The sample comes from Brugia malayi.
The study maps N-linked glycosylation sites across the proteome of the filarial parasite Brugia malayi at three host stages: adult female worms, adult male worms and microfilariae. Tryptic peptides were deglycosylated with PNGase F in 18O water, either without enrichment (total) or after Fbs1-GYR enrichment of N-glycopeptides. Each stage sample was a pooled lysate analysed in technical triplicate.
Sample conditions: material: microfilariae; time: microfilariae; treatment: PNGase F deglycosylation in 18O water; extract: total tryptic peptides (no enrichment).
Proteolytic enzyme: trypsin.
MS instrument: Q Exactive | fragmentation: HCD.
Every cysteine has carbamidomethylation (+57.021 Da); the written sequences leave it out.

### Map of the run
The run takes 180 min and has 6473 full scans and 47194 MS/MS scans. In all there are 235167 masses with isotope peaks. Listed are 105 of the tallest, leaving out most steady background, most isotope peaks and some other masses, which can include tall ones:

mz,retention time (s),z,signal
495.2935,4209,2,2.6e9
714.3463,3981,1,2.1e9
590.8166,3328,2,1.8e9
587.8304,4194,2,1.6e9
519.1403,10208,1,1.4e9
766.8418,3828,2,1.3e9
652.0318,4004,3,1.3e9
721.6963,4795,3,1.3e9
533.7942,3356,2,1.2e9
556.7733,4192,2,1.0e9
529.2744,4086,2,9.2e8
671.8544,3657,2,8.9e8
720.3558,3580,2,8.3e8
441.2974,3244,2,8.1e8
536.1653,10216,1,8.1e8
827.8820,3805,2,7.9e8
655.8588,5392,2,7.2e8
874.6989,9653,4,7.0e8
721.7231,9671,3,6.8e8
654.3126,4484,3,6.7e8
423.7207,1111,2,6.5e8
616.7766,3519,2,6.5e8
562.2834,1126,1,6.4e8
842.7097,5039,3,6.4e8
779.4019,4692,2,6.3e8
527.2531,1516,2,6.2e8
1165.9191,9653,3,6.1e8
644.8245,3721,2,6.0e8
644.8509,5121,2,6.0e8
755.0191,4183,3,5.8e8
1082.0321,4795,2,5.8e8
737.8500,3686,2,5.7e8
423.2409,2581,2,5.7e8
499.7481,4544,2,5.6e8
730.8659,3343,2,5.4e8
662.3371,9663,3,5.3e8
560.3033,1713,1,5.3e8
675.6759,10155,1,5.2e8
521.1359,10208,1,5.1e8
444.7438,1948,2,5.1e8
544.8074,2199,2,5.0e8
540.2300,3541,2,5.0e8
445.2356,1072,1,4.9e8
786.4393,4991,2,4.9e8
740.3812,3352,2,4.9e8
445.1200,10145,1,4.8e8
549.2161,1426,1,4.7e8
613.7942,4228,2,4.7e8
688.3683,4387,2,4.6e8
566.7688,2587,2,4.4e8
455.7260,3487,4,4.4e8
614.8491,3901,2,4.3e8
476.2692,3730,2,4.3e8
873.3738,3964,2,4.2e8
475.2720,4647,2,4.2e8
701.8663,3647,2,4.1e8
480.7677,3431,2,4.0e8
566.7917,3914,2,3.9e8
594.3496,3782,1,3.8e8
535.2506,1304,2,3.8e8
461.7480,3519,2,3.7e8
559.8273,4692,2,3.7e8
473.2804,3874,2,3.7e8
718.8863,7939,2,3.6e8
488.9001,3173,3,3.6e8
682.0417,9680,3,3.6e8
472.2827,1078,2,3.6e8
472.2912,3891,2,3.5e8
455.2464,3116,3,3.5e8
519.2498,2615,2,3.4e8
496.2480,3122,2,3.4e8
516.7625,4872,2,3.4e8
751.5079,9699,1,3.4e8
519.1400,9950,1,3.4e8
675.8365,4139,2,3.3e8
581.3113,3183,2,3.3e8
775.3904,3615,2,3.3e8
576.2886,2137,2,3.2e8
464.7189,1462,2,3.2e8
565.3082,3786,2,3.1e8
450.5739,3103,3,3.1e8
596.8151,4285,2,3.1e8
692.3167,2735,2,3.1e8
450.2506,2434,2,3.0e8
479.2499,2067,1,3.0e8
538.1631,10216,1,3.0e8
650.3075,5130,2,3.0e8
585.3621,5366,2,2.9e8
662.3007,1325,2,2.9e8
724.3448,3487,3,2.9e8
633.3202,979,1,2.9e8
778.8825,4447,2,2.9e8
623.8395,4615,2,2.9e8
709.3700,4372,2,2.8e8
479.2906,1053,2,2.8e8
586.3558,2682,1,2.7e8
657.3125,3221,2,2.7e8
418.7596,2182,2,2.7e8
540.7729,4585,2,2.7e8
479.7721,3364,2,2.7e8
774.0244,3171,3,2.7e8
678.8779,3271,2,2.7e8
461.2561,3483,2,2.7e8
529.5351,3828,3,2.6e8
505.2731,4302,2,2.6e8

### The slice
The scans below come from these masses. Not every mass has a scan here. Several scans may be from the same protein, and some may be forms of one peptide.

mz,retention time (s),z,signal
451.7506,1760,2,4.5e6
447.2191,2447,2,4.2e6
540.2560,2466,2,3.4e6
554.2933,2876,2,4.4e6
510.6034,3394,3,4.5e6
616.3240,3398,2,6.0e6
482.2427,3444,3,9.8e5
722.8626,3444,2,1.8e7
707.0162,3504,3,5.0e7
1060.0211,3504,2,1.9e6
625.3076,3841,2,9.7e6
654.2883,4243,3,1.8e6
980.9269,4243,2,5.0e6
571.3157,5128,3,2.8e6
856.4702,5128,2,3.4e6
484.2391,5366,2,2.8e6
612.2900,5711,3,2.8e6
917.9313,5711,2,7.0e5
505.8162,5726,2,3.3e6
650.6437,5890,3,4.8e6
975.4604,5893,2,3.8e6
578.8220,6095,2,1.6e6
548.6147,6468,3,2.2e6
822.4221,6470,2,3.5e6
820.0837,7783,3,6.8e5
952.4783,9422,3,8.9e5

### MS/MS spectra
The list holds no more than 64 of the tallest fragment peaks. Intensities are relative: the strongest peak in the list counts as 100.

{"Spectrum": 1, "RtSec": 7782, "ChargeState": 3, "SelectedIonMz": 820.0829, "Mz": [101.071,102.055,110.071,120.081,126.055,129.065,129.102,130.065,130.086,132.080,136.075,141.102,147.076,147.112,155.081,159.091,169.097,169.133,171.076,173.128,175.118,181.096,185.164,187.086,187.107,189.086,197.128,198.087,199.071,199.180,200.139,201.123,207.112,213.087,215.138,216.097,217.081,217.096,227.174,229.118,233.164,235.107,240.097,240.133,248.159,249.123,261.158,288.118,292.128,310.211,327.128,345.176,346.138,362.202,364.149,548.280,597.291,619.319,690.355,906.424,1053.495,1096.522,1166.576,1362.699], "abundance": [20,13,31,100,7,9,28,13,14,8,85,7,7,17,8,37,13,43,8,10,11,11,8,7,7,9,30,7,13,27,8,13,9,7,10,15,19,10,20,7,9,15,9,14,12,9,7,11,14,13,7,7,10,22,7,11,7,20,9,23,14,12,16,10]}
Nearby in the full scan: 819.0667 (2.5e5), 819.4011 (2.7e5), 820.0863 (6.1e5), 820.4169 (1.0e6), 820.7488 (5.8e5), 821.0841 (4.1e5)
Sequence: ILFSESQYQPVLFSEAAWNTK - 99%
Source protein: Actin-like protein 6B, putative (bma-swsn-6, A0A0H5S0H8)
Explained peaks: 147.112: y1, 248.159: y2, 362.202: y3, 548.280: y4, 619.319: y5, 690.355: y6, 906.424: y8, 1053.495: y9, 1166.576: y10, 1362.699: y12, 227.174: b2, 1096.522: b9, 129.102: y1-H2O, 130.086: y1-NH3, 345.176: y3-NH3, 199.180: a2, 169.133: PV-CO internal, 189.086: SE-CO internal, 197.128: PV internal, 198.087: SQ-H2O internal, 199.071: SE-H2O internal, 207.112: FS-CO internal, 216.097: SQ internal, 217.081: SE internal, 217.096: FS-H2O internal, 233.164: LF-CO internal, 235.107: FS internal, 261.158: LF internal, 288.118: SEA internal, 292.128: QY internal, 310.211: PVL internal, 346.138: FSE-H2O internal, 364.149: FSE internal, 101.071: immonium Q, 102.055: immonium E, 120.081: immonium F, 136.075: immonium Y, 159.091: immonium W

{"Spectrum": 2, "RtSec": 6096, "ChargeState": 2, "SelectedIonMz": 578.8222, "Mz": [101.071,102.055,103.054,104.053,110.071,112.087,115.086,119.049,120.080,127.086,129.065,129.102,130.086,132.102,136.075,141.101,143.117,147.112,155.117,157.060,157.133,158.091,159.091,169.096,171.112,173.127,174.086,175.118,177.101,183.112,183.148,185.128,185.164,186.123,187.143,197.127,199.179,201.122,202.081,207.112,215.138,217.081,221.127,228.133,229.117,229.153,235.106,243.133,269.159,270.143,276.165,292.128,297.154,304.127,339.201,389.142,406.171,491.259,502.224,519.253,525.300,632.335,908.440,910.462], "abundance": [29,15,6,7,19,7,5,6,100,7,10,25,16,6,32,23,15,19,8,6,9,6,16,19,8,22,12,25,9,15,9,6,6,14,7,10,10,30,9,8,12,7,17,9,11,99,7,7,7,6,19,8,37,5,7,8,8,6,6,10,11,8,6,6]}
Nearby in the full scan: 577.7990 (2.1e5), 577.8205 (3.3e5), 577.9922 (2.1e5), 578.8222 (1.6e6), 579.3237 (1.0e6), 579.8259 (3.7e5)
Sequence: NSFGLIPAQPL - 99%
Source protein: AP complex subunit beta (bma-apb-1, A0A0H5RZJ7)
Explained peaks: 132.102: y1, 229.153: y2, 525.300: y5, 202.081: b2, 406.171: b4, 519.253: b5, 632.335: b6, 339.201: y3-H2O, 389.142: b4-NH3, 502.224: b5-NH3, 174.086: a2, 491.259: a5, 292.128: SFG internal, 297.154: PAQ internal, 101.071: immonium Q, 120.080: immonium F

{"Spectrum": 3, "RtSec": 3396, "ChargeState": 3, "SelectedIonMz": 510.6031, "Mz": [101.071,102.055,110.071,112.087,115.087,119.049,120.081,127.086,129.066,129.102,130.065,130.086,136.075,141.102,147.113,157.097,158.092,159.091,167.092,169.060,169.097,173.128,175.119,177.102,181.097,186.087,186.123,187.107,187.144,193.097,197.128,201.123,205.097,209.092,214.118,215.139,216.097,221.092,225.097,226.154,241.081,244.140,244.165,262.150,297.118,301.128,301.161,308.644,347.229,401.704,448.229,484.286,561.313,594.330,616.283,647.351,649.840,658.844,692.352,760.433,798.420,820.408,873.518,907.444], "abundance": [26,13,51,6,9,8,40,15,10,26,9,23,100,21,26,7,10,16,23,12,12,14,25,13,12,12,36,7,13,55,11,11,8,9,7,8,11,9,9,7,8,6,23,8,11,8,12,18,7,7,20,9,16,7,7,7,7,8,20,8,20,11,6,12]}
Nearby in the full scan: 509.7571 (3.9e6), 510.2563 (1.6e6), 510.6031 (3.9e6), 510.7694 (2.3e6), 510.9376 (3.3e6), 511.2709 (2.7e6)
Sequence: NVEGQELLYHSIK - 99%
Source protein: AP complex subunit beta (bma-apb-1, A0A0H5RZJ7)
Explained peaks: 147.113: y1, 347.229: y3, 484.286: y4, 647.351: y5, 760.433: y6, 873.518: y7, 658.844: y11^2, 214.118: b2, 692.352: b12^2, 129.102: y1-H2O, 130.086: y1-NH3, 649.840: y11-H2O^2, 186.123: a2, 101.071: immonium Q, 102.055: immonium E, 110.071: immonium H, 136.075: immonium Y

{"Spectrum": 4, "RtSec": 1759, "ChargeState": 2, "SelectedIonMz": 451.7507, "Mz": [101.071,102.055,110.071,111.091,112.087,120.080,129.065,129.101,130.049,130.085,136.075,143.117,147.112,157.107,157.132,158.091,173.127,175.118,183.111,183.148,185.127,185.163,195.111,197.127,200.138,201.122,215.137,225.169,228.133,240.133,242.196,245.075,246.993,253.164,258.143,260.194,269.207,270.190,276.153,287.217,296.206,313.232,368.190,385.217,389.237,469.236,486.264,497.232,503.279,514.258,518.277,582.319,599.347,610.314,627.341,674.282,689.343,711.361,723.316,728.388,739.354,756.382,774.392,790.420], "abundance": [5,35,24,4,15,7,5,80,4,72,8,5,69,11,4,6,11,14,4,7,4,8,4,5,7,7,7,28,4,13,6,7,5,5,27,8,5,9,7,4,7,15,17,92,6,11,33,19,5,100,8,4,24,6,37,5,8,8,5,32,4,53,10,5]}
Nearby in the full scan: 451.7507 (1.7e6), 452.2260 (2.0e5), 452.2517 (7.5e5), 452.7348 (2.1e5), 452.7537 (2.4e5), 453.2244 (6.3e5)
Sequence: RIDELEK - 98%
Source protein: Heat shock factor binding protein 1, putative (Bm1_07370, A8NQ42)
Explained peaks: 147.112: y1, 276.153: y2, 389.237: y3, 518.277: y4, 270.190: b2, 385.217: b3, 514.258: b4, 627.341: b5, 756.382: b6, 129.101: y1-H2O, 130.085: y1-NH3, 258.143: y2-H2O, 253.164: b2-NH3, 368.190: b3-NH3, 497.232: b4-NH3, 610.314: b5-NH3, 739.354: b6-NH3, 242.196: a2, 486.264: a4, 599.347: a5, 728.388: a6, 245.075: DE internal, 102.055: immonium E, 112.087: immonium R-NH3

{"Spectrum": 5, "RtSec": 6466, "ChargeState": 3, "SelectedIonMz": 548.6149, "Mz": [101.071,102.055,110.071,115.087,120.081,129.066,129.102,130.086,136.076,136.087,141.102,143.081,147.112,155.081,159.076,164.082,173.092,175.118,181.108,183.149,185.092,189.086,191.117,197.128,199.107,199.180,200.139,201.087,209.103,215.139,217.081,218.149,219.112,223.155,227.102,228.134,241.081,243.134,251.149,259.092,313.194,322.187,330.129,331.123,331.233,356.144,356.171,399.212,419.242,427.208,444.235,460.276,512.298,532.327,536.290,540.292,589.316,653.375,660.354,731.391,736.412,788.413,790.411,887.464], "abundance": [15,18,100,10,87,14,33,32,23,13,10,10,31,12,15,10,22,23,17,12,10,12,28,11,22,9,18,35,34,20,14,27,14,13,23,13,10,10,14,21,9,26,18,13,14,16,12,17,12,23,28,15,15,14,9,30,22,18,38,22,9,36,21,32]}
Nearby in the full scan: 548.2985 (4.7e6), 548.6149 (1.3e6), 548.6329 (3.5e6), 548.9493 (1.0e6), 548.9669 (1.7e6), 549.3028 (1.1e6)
Sequence: SENLAEIPEEILMR - 90%
Source protein: BMA-UNC-87, isoform b (Bma-unc-87, A0A5S6PJF5)
Explained peaks: 175.118: y1, 419.242: y3, 532.327: y4, 790.411: y6, 887.464: y7, 444.235: y7^2, 217.081: b2, 331.123: b3, 189.086: a2, 102.055: immonium E
Apparently also in the isolation window: AFAHLITTGAAEELAK (3+, m/z 548.30): 147.112: y1, 218.149: y2, 219.112: b2, 331.233: y3, 427.208: b4, 460.276: y4, 540.292: b5, 589.316: y5, 653.375: b6, 660.354: y6, 731.391: y7, 788.413: y8

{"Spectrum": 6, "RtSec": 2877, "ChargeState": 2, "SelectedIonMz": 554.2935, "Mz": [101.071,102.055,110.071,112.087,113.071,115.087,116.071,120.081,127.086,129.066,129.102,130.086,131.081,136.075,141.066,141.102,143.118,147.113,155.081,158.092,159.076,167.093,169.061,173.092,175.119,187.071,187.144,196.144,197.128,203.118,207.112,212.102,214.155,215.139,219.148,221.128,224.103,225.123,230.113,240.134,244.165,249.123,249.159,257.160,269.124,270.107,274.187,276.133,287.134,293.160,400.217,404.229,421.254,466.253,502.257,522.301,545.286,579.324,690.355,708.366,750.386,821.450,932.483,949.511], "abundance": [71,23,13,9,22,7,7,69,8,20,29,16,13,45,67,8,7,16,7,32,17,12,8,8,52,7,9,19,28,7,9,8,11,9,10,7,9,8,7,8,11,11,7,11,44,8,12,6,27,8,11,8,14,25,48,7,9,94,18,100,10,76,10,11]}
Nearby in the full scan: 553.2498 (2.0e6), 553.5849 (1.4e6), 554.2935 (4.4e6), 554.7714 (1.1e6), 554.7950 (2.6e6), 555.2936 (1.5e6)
Sequence: GTQIEGTFVR - 99%
Source protein: AP complex subunit beta (bma-apb-1, A0A0H5RZJ7)
Explained peaks: 175.119: y1, 274.187: y2, 421.254: y3, 522.301: y4, 579.324: y5, 708.366: y6, 821.450: y7, 949.511: y8, 159.076: b2, 287.134: b3, 400.217: b4, 158.092: y1-NH3, 257.160: y2-NH3, 404.229: y3-NH3, 690.355: y6-H2O, 932.483: y8-NH3, 466.253: y8-H2O^2, 141.066: b2-H2O, 269.124: b3-H2O, 270.107: b3-NH3, 131.081: a2, 545.286: parent-H2O^2, 169.061: EG-H2O internal, 187.071: EG internal, 212.102: TQ-H2O internal, 221.128: TF-CO internal, 230.113: TQ internal, 249.123: TF internal, 101.071: immonium Q, 102.055: immonium E, 112.087: immonium R-NH3, 120.081: immonium F

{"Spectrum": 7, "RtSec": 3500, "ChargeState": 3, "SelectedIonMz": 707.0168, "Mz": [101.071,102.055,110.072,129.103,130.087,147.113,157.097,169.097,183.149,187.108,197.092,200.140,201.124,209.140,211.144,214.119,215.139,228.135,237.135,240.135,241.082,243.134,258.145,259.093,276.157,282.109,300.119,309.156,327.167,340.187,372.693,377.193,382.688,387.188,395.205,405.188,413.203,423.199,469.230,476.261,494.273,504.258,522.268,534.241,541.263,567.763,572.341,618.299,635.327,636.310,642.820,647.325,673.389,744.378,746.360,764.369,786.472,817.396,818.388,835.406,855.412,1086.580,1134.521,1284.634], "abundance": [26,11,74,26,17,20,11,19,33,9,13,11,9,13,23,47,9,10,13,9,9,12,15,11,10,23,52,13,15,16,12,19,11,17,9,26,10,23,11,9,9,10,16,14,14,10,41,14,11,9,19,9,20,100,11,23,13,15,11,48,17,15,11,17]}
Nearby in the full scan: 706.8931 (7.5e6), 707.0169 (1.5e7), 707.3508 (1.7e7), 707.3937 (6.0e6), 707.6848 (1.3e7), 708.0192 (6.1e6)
Sequence: EGVHVNQAPSDLQPLEEEK - 99%
Source protein: BMA-UNC-87, isoform b (Bma-unc-87, A0A5S6PJF5)
Explained peaks: 147.113: y1, 276.157: y2, 534.241: y4, 647.325: y5, 744.378: y6, 372.693: y6^2, 1284.634: y11, 642.820: y11^2, 423.199: b4, 522.268: b5, 636.310: b6, 764.369: b7, 382.688: b7^2, 835.406: b8, 1134.521: b11, 567.763: b11^2, 129.103: y1-H2O, 130.087: y1-NH3, 387.188: y3-H2O, 855.412: y7-NH3, 405.188: b4-H2O, 504.258: b5-H2O, 618.299: b6-H2O, 746.360: b7-H2O, 817.396: b8-H2O, 818.388: b8-NH3, 102.055: a1, 258.145: a3, 395.205: a4, 494.273: a5, 157.097: GV internal, 169.097: AP internal, 183.149: PL-CO internal, 209.140: VH-CO internal, 211.144: PL internal, 215.139: LE-CO internal, 237.135: VH internal, 241.082: EE-H2O internal, 243.134: LE internal, 259.093: EE internal, 282.109: PSD-H2O internal, 300.119: PSD internal, 340.187: PLE internal, 413.203: PSDL internal, 469.230: PLEE internal, 541.263: PSDLQ internal, 101.071: immonium Q, 110.072: immonium H
Apparently also in the isolation window: VNLGNELTPTQVK (2+, m/z 706.89): 214.119: b2, 572.341: y5, 673.389: y6, 786.472: y7, 1086.580: y10

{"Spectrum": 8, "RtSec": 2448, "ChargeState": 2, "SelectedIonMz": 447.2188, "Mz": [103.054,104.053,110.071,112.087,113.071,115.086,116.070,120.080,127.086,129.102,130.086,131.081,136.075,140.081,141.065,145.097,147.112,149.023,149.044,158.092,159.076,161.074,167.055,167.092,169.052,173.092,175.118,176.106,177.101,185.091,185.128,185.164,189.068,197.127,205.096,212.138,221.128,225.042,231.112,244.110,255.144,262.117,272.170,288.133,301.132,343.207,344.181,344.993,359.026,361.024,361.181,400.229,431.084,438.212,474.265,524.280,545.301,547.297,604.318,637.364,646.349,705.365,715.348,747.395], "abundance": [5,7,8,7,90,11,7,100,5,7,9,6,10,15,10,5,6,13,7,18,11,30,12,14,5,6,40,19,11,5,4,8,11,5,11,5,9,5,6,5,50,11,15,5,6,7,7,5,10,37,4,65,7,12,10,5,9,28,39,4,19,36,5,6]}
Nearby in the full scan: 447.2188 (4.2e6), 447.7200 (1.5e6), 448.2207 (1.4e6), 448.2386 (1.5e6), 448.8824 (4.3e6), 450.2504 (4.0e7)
Sequence: GMTGFGAPR - 99%
Source protein: BMA-UNC-87, isoform b (Bma-unc-87, A0A5S6PJF5)
Explained peaks: 175.118: y1, 272.170: y2, 343.207: y3, 400.229: y4, 547.297: y5, 604.318: y6, 705.365: y7, 189.068: b2, 158.092: y1-NH3, 255.144: y2-NH3, 344.181: y7-H2O^2, 161.074: a2, 438.212: parent-H2O^2, 131.081: TG-CO internal, 141.065: TG-H2O internal, 159.076: TG internal, 177.101: GF-CO internal, 205.096: GF internal, 262.117: GFG internal, 104.053: immonium M, 112.087: immonium R-NH3, 120.080: immonium F

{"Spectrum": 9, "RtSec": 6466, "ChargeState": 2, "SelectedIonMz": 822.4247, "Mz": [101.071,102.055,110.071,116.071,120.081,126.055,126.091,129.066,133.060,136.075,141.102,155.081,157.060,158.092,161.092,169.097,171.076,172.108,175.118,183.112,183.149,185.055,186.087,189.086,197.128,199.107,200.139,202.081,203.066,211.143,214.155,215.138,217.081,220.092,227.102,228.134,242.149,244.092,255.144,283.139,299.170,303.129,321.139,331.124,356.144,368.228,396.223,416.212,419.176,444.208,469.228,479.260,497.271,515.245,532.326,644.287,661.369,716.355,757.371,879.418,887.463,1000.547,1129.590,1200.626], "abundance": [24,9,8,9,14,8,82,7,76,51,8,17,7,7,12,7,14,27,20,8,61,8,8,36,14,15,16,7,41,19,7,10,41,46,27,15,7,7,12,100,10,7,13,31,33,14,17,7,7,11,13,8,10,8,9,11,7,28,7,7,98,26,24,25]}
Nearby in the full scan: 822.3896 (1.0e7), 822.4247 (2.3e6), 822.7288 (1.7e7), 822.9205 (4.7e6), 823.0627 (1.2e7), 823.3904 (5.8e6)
The same neutral mass as scan 5, in a different charge state and at about the same time. Recurring here: that scan's b2, b3, y1, y4 and y7.
Sequence: SENLAEIPEEILMR - 90%
Source protein: BMA-UNC-87, isoform b (Bma-unc-87, A0A5S6PJF5)
Explained peaks: 175.118: y1, 532.326: y4, 661.369: y5, 887.463: y7, 1000.547: y8, 1129.590: y9, 1200.626: y10, 217.081: b2, 331.124: b3, 444.208: b4, 515.245: b5, 644.287: b6, 757.371: b7, 158.092: y1-NH3, 189.086: a2, 303.129: a3, 416.212: a4, 299.170: NLA internal, 356.144: PEE internal, 469.228: EIPE internal, 102.055: immonium E

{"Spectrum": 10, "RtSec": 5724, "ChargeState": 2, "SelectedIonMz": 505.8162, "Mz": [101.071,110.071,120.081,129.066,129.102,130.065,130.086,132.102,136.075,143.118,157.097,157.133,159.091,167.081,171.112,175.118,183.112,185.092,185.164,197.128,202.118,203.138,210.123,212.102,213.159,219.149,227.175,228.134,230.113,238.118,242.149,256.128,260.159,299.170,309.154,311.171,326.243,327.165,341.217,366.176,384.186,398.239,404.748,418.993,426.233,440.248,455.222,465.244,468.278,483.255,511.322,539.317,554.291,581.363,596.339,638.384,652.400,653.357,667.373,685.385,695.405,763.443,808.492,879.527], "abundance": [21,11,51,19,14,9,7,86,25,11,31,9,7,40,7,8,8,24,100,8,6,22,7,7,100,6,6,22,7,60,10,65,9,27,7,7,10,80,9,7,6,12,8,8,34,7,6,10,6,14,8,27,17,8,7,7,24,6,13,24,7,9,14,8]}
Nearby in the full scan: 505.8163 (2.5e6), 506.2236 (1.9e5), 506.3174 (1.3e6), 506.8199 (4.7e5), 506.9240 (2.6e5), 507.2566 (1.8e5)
Sequence: unassigned

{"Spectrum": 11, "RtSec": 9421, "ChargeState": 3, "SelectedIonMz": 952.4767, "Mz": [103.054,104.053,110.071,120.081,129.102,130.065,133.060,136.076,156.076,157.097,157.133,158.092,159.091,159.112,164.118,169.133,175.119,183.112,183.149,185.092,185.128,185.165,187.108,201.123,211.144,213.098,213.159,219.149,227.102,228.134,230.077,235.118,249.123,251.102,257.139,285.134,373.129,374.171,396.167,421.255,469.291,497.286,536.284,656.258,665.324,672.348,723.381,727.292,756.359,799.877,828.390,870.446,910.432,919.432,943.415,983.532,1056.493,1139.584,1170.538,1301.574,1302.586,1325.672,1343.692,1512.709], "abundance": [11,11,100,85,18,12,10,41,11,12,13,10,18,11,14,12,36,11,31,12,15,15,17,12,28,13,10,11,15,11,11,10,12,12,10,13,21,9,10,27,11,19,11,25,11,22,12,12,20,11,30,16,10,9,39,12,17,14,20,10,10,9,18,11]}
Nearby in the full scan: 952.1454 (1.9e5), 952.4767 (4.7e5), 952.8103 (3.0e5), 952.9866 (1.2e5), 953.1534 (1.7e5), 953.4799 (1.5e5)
Sequence: VIFHPEFLSSVSPLMNLDYEDFVR at M+1 - 99%
Source protein: Glycogen [starch] synthase (Bm7873, A0A4E9ETN5)
Explained peaks: 175.119: y1, 421.255: y3, 536.284: y4, 665.324: y5, 828.390: y6, 943.415: y7, 1056.493: y8, 1170.538: y9, 1301.574: y10, 756.359: y12^2, 799.877: y13^2, 213.159: b2, 497.286: b4, 723.381: b6, 870.446: b7, 983.532: b8, 1343.692: b12, 672.348: b12^2, 158.092: y1-NH3, 1139.584: b10-H2O, 1325.672: b12-H2O, 185.165: a2, 469.291: a4, 157.097: SP-CO internal, 159.112: SV-CO internal, 183.112: LS-H2O internal, 183.149: PL-CO internal, 185.092: SP internal, 187.108: SV internal, 201.123: LS internal, 211.144: PL internal, 227.102: PE internal, 228.134: NL internal, 235.118: HP internal, 257.139: FH-CO internal, 285.134: FH internal, 374.171: PEF internal, 104.053: immonium M, 110.071: immonium H, 120.081: immonium F, 136.076: immonium Y, 1302.586: y10 13C

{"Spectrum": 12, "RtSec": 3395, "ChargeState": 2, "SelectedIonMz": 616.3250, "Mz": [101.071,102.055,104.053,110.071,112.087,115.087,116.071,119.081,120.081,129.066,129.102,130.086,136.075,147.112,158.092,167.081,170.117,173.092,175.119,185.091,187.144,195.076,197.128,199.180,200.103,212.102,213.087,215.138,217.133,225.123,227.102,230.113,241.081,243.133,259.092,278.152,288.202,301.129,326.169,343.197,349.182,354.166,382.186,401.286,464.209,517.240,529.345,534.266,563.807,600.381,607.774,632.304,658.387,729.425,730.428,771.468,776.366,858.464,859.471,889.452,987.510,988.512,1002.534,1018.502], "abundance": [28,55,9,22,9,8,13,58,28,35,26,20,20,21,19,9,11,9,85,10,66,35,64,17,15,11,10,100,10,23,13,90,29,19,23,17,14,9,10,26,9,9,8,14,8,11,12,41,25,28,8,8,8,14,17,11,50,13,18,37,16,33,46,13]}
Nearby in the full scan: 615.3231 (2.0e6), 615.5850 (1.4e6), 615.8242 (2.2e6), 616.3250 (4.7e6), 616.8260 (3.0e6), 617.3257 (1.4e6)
Sequence: TQLINQPFDR - 99%
Source protein: Glycogen [starch] synthase (Bm7873, A0A4E9ETN5)
Explained peaks: 175.119: y1, 534.266: y4, 776.366: y6, 889.452: y7, 1002.534: y8, 230.113: b2, 343.197: b3, 158.092: y1-NH3, 517.240: y4-NH3, 212.102: b2-H2O, 213.087: b2-NH3, 326.169: b3-NH3, 101.071: immonium Q, 112.087: immonium R-NH3, 120.081: immonium F

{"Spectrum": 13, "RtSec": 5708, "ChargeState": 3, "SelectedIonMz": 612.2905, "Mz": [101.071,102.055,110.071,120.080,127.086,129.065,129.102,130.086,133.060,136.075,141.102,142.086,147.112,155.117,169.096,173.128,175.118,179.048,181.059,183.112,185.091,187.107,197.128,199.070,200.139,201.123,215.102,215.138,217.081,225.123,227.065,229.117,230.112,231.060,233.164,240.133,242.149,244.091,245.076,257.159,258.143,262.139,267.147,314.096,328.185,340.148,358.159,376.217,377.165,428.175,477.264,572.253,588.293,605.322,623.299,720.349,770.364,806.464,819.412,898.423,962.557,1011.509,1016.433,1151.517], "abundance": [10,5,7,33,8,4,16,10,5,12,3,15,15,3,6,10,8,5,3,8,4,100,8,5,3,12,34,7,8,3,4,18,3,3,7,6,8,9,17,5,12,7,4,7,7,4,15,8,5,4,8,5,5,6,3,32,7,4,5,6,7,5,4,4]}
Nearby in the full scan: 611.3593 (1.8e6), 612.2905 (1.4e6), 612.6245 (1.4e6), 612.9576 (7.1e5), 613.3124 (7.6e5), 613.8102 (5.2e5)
Sequence: DVLDEIDDTVDQTTQK - 99%
Source protein: Actin-like protein 6B, putative (bma-swsn-6, A0A0H5S0H8)
Explained peaks: 147.112: y1, 376.217: y3, 477.264: y4, 605.322: y5, 720.349: y6, 819.412: y7, 215.102: b2, 328.185: b3, 572.253: b5, 1016.433: b9, 129.102: y1-H2O, 130.086: y1-NH3, 257.159: y2-H2O, 258.143: y2-NH3, 588.293: y5-NH3, 623.299: y11-H2O^2, 187.107: a2, 173.128: TV-CO internal, 183.112: TV-H2O internal, 199.070: DT-H2O internal, 201.123: TV internal, 217.081: DT internal, 227.065: DE-H2O internal, 229.117: LD internal, 230.112: QT internal, 231.060: DD internal, 244.091: DQ internal, 245.076: DE internal, 340.148: LDE-H2O internal, 358.159: LDE internal, 101.071: immonium Q, 102.055: immonium E

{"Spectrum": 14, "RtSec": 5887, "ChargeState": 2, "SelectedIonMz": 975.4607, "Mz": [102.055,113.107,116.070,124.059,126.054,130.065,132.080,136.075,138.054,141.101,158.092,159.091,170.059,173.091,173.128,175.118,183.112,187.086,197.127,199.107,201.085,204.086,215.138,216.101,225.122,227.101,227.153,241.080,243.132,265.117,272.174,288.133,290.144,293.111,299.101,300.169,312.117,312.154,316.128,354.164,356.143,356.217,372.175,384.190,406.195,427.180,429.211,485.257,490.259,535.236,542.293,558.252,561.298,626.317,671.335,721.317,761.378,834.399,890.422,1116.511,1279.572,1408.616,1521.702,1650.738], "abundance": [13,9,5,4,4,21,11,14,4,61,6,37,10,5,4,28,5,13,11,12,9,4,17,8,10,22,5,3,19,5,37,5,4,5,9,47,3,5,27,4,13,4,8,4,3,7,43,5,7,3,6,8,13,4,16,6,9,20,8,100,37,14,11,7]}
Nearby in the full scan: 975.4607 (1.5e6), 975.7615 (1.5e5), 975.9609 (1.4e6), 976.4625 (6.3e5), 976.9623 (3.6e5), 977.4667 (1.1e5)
Sequence: IWELEYPEEAEASLDR - 99%
Source protein: BMA-UNC-87, isoform b (Bma-unc-87, A0A5S6PJF5)
Explained peaks: 175.118: y1, 290.144: y2, 490.259: y4, 561.298: y5, 761.378: y7, 890.422: y8, 1116.511: y10, 1279.572: y11, 1408.616: y12, 1521.702: y13, 1650.738: y14, 300.169: b2, 429.211: b3, 542.293: b4, 671.335: b5, 834.399: b6, 158.092: y1-NH3, 272.174: a2, 173.091: EA-CO internal, 199.107: PE-CO internal, 201.085: EA internal, 215.138: EL-CO internal, 225.122: EL-H2O internal, 227.101: PE internal, 243.132: EL internal, 265.117: EY-CO internal, 288.133: WE-CO internal, 293.111: EY internal, 316.128: WE internal, 354.164: ELE-H2O internal, 356.143: PEE internal, 372.175: ELE internal, 406.195: LEY internal, 427.180: PEEA internal, 535.236: ELEY internal, 558.252: WELE internal, 102.055: immonium E, 136.075: immonium Y, 159.091: immonium W

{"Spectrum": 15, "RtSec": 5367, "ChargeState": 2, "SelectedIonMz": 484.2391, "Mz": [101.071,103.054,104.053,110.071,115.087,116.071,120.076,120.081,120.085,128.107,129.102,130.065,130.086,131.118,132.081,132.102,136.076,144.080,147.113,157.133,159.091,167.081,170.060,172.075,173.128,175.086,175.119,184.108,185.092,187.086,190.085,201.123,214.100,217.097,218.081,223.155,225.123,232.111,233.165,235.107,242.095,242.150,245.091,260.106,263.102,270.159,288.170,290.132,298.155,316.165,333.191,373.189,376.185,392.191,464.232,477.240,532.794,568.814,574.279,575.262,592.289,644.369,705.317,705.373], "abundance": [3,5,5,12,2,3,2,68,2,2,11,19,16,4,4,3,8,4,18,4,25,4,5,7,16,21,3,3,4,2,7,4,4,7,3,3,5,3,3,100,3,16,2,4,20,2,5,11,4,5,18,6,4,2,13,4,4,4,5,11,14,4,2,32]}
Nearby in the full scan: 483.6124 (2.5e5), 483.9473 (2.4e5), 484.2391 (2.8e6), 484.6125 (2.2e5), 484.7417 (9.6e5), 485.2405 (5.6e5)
Sequence: DFLQMWK - 98%
Source protein: AP complex subunit beta (bma-apb-1, A0A0H5RZJ7)
Explained peaks: 147.113: y1, 333.191: y2, 464.232: y3, 592.289: y4, 705.373: y5, 263.102: b2, 376.185: b3, 129.102: y1-H2O, 130.086: y1-NH3, 316.165: y2-NH3, 574.279: y4-H2O, 575.262: y4-NH3, 245.091: b2-H2O, 235.107: a2, 232.111: QM-CO internal, 242.150: LQ internal, 260.106: QM internal, 373.189: LQM internal, 101.071: immonium Q, 104.053: immonium M, 120.081: immonium F, 159.091: immonium W

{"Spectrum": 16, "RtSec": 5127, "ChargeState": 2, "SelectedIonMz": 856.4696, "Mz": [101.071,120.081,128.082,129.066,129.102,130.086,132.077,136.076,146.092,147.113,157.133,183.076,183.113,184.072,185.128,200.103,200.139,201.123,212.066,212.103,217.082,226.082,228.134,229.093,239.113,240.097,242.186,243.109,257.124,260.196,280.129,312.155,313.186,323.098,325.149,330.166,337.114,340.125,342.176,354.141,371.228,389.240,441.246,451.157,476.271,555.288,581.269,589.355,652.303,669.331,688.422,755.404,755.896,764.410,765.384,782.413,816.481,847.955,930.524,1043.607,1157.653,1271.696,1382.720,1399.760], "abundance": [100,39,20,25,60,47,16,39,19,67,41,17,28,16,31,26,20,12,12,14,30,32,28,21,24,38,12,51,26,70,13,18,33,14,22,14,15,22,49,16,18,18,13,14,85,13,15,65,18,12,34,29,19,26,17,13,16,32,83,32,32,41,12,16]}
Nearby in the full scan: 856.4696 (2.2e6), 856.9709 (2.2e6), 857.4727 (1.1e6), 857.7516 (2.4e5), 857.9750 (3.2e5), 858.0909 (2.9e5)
Sequence: LAQQNNINQVLSELK - 99%
Source protein: AP complex subunit beta (bma-apb-1, A0A0H5RZJ7)
Explained peaks: 147.113: y1, 260.196: y2, 389.240: y3, 476.271: y4, 589.355: y5, 688.422: y6, 816.481: y7, 930.524: y8, 1043.607: y9, 1157.653: y10, 1271.696: y11, 1399.760: y12, 764.410: y13^2, 185.128: b2, 313.186: b3, 441.246: b4, 555.288: b5, 669.331: b6, 782.413: b7, 129.102: y1-H2O, 130.086: y1-NH3, 242.186: y2-H2O, 371.228: y3-H2O, 1382.720: y12-NH3, 755.404: y13-H2O^2, 755.896: y13-NH3^2, 652.303: b6-NH3, 765.384: b7-NH3, 157.133: a2, 847.955: parent-NH3^2, 183.113: LS-H2O internal, 200.103: AQ internal, 200.139: NI-CO internal, 201.123: LS internal, 217.082: SE internal, 228.134: NI internal, 229.093: NN internal, 243.109: QN internal, 257.124: QQ internal, 312.155: LSE-H2O internal, 330.166: LSE internal, 342.176: NNI internal, 101.071: immonium Q

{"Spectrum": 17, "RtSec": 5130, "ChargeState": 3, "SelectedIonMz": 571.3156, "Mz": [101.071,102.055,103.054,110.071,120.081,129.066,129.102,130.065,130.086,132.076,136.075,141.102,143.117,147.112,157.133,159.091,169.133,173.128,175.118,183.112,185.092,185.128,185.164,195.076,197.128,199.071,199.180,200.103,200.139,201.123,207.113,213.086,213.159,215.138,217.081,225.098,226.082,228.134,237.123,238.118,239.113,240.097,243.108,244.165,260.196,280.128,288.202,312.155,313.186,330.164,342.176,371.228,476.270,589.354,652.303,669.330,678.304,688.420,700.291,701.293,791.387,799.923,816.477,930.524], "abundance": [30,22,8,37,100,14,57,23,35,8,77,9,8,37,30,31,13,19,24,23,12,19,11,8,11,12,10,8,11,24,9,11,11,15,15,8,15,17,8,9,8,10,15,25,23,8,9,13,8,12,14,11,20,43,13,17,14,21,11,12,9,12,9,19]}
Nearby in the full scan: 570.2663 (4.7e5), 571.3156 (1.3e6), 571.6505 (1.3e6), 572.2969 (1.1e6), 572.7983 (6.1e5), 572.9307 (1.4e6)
Same neutral mass as scan 16, at another charge and at about the same time. Recurring here: that scan's b6, y1, y2, y4, y5, y6, y7 and y8.
Sequence: LAQQNNINQVLSELK - 99%
Source protein: AP complex subunit beta (bma-apb-1, A0A0H5RZJ7)
Explained peaks: 147.112: y1, 260.196: y2, 476.270: y4, 589.354: y5, 688.420: y6, 816.477: y7, 930.524: y8, 799.923: y14^2, 185.128: b2, 313.186: b3, 669.330: b6, 129.102: y1-H2O, 130.086: y1-NH3, 371.228: y3-H2O, 652.303: b6-NH3, 157.133: a2, 312.155: LSE-H2O internal, 330.164: LSE internal, 342.176: NNI internal, 101.071: immonium Q, 102.055: immonium E

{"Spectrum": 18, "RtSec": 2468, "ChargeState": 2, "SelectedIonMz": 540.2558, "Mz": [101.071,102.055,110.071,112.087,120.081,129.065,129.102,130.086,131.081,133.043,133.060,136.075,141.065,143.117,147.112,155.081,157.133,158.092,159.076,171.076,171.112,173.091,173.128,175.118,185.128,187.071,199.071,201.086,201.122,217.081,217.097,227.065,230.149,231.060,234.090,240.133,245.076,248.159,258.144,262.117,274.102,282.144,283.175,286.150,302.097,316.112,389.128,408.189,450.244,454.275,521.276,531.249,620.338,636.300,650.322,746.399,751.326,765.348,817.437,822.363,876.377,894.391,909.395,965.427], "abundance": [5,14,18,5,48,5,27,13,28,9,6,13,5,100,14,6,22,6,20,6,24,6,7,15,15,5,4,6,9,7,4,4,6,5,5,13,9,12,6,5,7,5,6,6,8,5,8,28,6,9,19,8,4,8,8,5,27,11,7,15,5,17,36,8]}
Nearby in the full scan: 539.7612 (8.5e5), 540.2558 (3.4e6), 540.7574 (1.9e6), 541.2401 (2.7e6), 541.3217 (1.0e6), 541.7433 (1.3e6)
Sequence: GLSADDICTK - 99%
Source protein: AP complex subunit beta (bma-apb-1, A0A0H5RZJ7)
Explained peaks: 147.112: y1, 248.159: y2, 408.189: y3, 521.276: y4, 636.300: y5, 751.326: y6, 822.363: y7, 909.395: y8, 171.112: b2, 258.144: b3, 129.102: y1-H2O, 130.086: y1-NH3, 240.133: b3-H2O, 143.117: a2, 230.149: a3, 531.249: parent-H2O^2, 131.081: SA-CO internal, 141.065: SA-H2O internal, 159.076: SA internal, 173.128: LS-CO internal, 187.071: AD internal, 201.122: LS internal, 231.060: DD internal, 274.102: SAD internal, 302.097: ADD internal, 389.128: SADD internal, 133.043: immonium C(cam)

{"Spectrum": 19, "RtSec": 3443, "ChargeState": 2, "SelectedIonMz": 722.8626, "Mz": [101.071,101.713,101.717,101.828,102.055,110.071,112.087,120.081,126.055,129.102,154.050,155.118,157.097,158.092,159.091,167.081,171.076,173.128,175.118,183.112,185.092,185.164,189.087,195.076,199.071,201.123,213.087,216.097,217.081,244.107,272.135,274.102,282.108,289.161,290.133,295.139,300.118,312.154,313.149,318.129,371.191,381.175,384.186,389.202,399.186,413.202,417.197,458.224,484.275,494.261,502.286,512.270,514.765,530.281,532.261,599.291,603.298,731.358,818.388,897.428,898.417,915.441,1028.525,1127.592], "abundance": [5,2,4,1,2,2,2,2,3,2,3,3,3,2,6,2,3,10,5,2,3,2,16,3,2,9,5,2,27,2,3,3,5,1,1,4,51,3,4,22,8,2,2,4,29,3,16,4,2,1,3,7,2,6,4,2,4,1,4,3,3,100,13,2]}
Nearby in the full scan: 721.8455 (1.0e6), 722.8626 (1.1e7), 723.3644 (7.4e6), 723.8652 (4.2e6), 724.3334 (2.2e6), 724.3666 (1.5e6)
Sequence: SETVIPSQAGWNR - 99%
Source protein: BMA-UNC-87, isoform b (Bma-unc-87, A0A5S6PJF5)
Explained peaks: 175.118: y1, 289.161: y2, 532.261: y4, 603.298: y5, 731.358: y6, 818.388: y7, 915.441: y8, 458.224: y8^2, 1028.525: y9, 514.765: y9^2, 1127.592: y10, 217.081: b2, 318.129: b3, 417.197: b4, 530.281: b5, 158.092: y1-NH3, 272.135: y2-NH3, 897.428: y8-H2O, 898.417: y8-NH3, 199.071: b2-H2O, 300.118: b3-H2O, 399.186: b4-H2O, 512.270: b5-H2O, 189.087: a2, 290.133: a3, 389.202: a4, 502.286: a5, 157.097: PS-CO internal, 167.081: PS-H2O internal, 173.128: TV-CO internal, 183.112: TV-H2O internal, 185.092: PS internal, 201.123: TV internal, 216.097: SQ internal, 244.107: GW internal, 295.139: PSQ-H2O internal, 313.149: PSQ internal, 384.186: PSQA internal, 101.071: immonium Q, 102.055: immonium E, 112.087: immonium R-NH3, 159.091: immonium W

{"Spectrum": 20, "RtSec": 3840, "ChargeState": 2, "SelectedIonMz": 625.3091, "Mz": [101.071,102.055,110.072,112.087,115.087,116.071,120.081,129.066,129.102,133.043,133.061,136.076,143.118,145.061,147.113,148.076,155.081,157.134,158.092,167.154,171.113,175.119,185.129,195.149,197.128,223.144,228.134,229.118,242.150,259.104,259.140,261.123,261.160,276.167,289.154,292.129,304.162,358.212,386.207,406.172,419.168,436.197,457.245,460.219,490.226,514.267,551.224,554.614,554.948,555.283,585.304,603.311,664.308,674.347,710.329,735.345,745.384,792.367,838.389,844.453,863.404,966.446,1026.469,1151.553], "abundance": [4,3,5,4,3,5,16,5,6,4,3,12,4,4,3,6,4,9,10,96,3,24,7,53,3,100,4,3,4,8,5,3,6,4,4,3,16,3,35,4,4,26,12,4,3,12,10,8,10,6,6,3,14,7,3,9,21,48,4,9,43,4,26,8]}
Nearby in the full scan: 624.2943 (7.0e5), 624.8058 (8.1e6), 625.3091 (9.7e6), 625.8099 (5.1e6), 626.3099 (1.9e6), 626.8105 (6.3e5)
Sequence: SGNFVAAIADER - 90%
Source protein: GMP synthase (glutamine-hydrolyzing) (Bma-gmps-1, A0A4E9FH42)
Explained peaks: 175.119: y1, 304.162: y2, 490.226: y4, 603.311: y5, 674.347: y6, 745.384: y7, 844.453: y8, 145.061: b2, 259.104: b3, 406.172: b4, 158.092: y1-NH3, 585.304: y5-H2O, 102.055: immonium E, 112.087: immonium R-NH3, 120.081: immonium F

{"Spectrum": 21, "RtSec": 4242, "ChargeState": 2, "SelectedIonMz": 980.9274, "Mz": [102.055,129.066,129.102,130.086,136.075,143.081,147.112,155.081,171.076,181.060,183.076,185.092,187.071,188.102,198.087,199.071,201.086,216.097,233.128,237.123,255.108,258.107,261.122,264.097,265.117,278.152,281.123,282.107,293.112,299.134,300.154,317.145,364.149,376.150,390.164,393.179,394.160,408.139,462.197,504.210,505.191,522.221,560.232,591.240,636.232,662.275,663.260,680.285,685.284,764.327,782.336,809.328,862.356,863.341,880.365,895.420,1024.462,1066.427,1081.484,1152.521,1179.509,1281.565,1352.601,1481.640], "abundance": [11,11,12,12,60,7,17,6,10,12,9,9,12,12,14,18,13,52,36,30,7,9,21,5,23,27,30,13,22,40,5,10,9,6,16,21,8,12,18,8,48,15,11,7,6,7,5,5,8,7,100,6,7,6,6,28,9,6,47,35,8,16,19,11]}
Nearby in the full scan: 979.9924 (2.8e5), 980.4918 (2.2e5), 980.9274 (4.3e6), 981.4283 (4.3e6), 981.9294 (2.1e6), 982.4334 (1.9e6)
Sequence: NTTYEAEAGELPYEDMK - 99%
Source protein: BMA-UNC-87, isoform b (Bma-unc-87, A0A5S6PJF5)
Explained peaks: 147.112: y1, 278.152: y2, 393.179: y3, 522.221: y4, 685.284: y5, 782.336: y6, 895.420: y7, 1024.462: y8, 1081.484: y9, 1152.521: y10, 1281.565: y11, 1352.601: y12, 1481.640: y13, 216.097: b2, 317.145: b3, 680.285: b6, 809.328: b7, 880.365: b8, 1066.427: b10, 1179.509: b11, 129.102: y1-H2O, 130.086: y1-NH3, 261.122: y2-NH3, 376.150: y3-NH3, 504.210: y4-H2O, 505.191: y4-NH3, 764.327: y6-H2O, 198.087: b2-H2O, 199.071: b2-NH3, 299.134: b3-H2O, 462.197: b4-H2O, 591.240: b5-H2O, 662.275: b6-H2O, 663.260: b6-NH3, 862.356: b8-H2O, 863.341: b8-NH3, 188.102: a2, 129.066: AG internal, 183.076: EA-H2O internal, 187.071: GE internal, 201.086: EA internal, 237.123: TY-CO internal, 258.107: EAG internal, 265.117: TY internal, 293.112: YE internal, 300.154: GEL internal, 364.149: YEA internal, 390.164: PYE internal, 394.160: TYE internal, 408.139: YED internal, 636.232: PYEDM internal, 102.055: immonium E, 136.075: immonium Y

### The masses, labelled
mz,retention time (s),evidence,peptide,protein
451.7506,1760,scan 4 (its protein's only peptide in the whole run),RIDELEK,"Heat shock factor binding protein 1, putative (A8NQ42) (rests on one peptide)"
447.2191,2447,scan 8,GMTGFGAPR,Bma-unc-87
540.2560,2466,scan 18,GLSADDICTK,bma-apb-1
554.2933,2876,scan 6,GTQIEGTFVR,bma-apb-1
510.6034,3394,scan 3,NVEGQELLYHSIK,bma-apb-1
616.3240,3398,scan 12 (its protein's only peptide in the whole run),TQLINQPFDR,Glycogen [starch] synthase (A0A4E9ETN5) (rests on one peptide)
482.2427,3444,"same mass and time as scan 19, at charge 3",SETVIPSQAGWNR,Bma-unc-87
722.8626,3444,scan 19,SETVIPSQAGWNR,Bma-unc-87
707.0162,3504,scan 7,EGVHVNQAPSDLQPLEEEK,Bma-unc-87
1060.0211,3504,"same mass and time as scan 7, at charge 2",EGVHVNQAPSDLQPLEEEK,Bma-unc-87
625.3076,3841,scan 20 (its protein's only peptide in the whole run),SGNFVAAIADER,Bma-gmps-1 (rests on one peptide)
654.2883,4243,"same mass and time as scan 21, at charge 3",NTTYEAEAGELPYEDMK,Bma-unc-87
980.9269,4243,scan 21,NTTYEAEAGELPYEDMK,Bma-unc-87
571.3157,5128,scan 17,LAQQNNINQVLSELK,bma-apb-1
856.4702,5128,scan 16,LAQQNNINQVLSELK,bma-apb-1
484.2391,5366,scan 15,DFLQMWK,bma-apb-1
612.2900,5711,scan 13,DVLDEIDDTVDQTTQK,bma-swsn-6
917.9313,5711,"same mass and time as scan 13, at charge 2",DVLDEIDDTVDQTTQK,bma-swsn-6
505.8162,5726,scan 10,not assigned,-
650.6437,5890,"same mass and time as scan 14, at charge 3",IWELEYPEEAEASLDR,Bma-unc-87
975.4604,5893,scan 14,IWELEYPEEAEASLDR,Bma-unc-87
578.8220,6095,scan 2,NSFGLIPAQPL,bma-apb-1
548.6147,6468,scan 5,SENLAEIPEEILMR,Bma-unc-87
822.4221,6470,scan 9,SENLAEIPEEILMR,Bma-unc-87
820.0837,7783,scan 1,ILFSESQYQPVLFSEAAWNTK,bma-swsn-6
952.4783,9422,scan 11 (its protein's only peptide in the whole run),VIFHPEFLSSVSPLMNLDYEDFVR at M+1,Glycogen [starch] synthase (A0A4E9ETN5) (rests on one peptide)

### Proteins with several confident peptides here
- Scans 1 and 13: 2 peptides of Actin-like protein 6B, putative (bma-swsn-6, A0A0H5S0H8). These scans cover residues 45-60 and 108-128 of its 427 residues.
- Scans 2, 3, 6, 15, 16, 17 and 18: 6 peptides of AP complex subunit beta (bma-apb-1, A0A0H5RZJ7). These scans cover residues 342-356, 779-788, 817-827, 893-899, 916-925 and 938-950 of its 995 residues.
- Scans 5, 7, 8, 9, 14, 19 and 21: 6 peptides of BMA-UNC-87, isoform b (Bma-unc-87, A0A5S6PJF5). These scans cover residues 78-91, 123-141, 306-322, 324-336, 342-350 and 360-375 of its 376 residues.
- Scans 11 and 12: 2 peptides of Glycogen [starch] synthase (Bm7873, A0A4E9ETN5). These scans cover residues 502-511 and 514-537 of its 711 residues.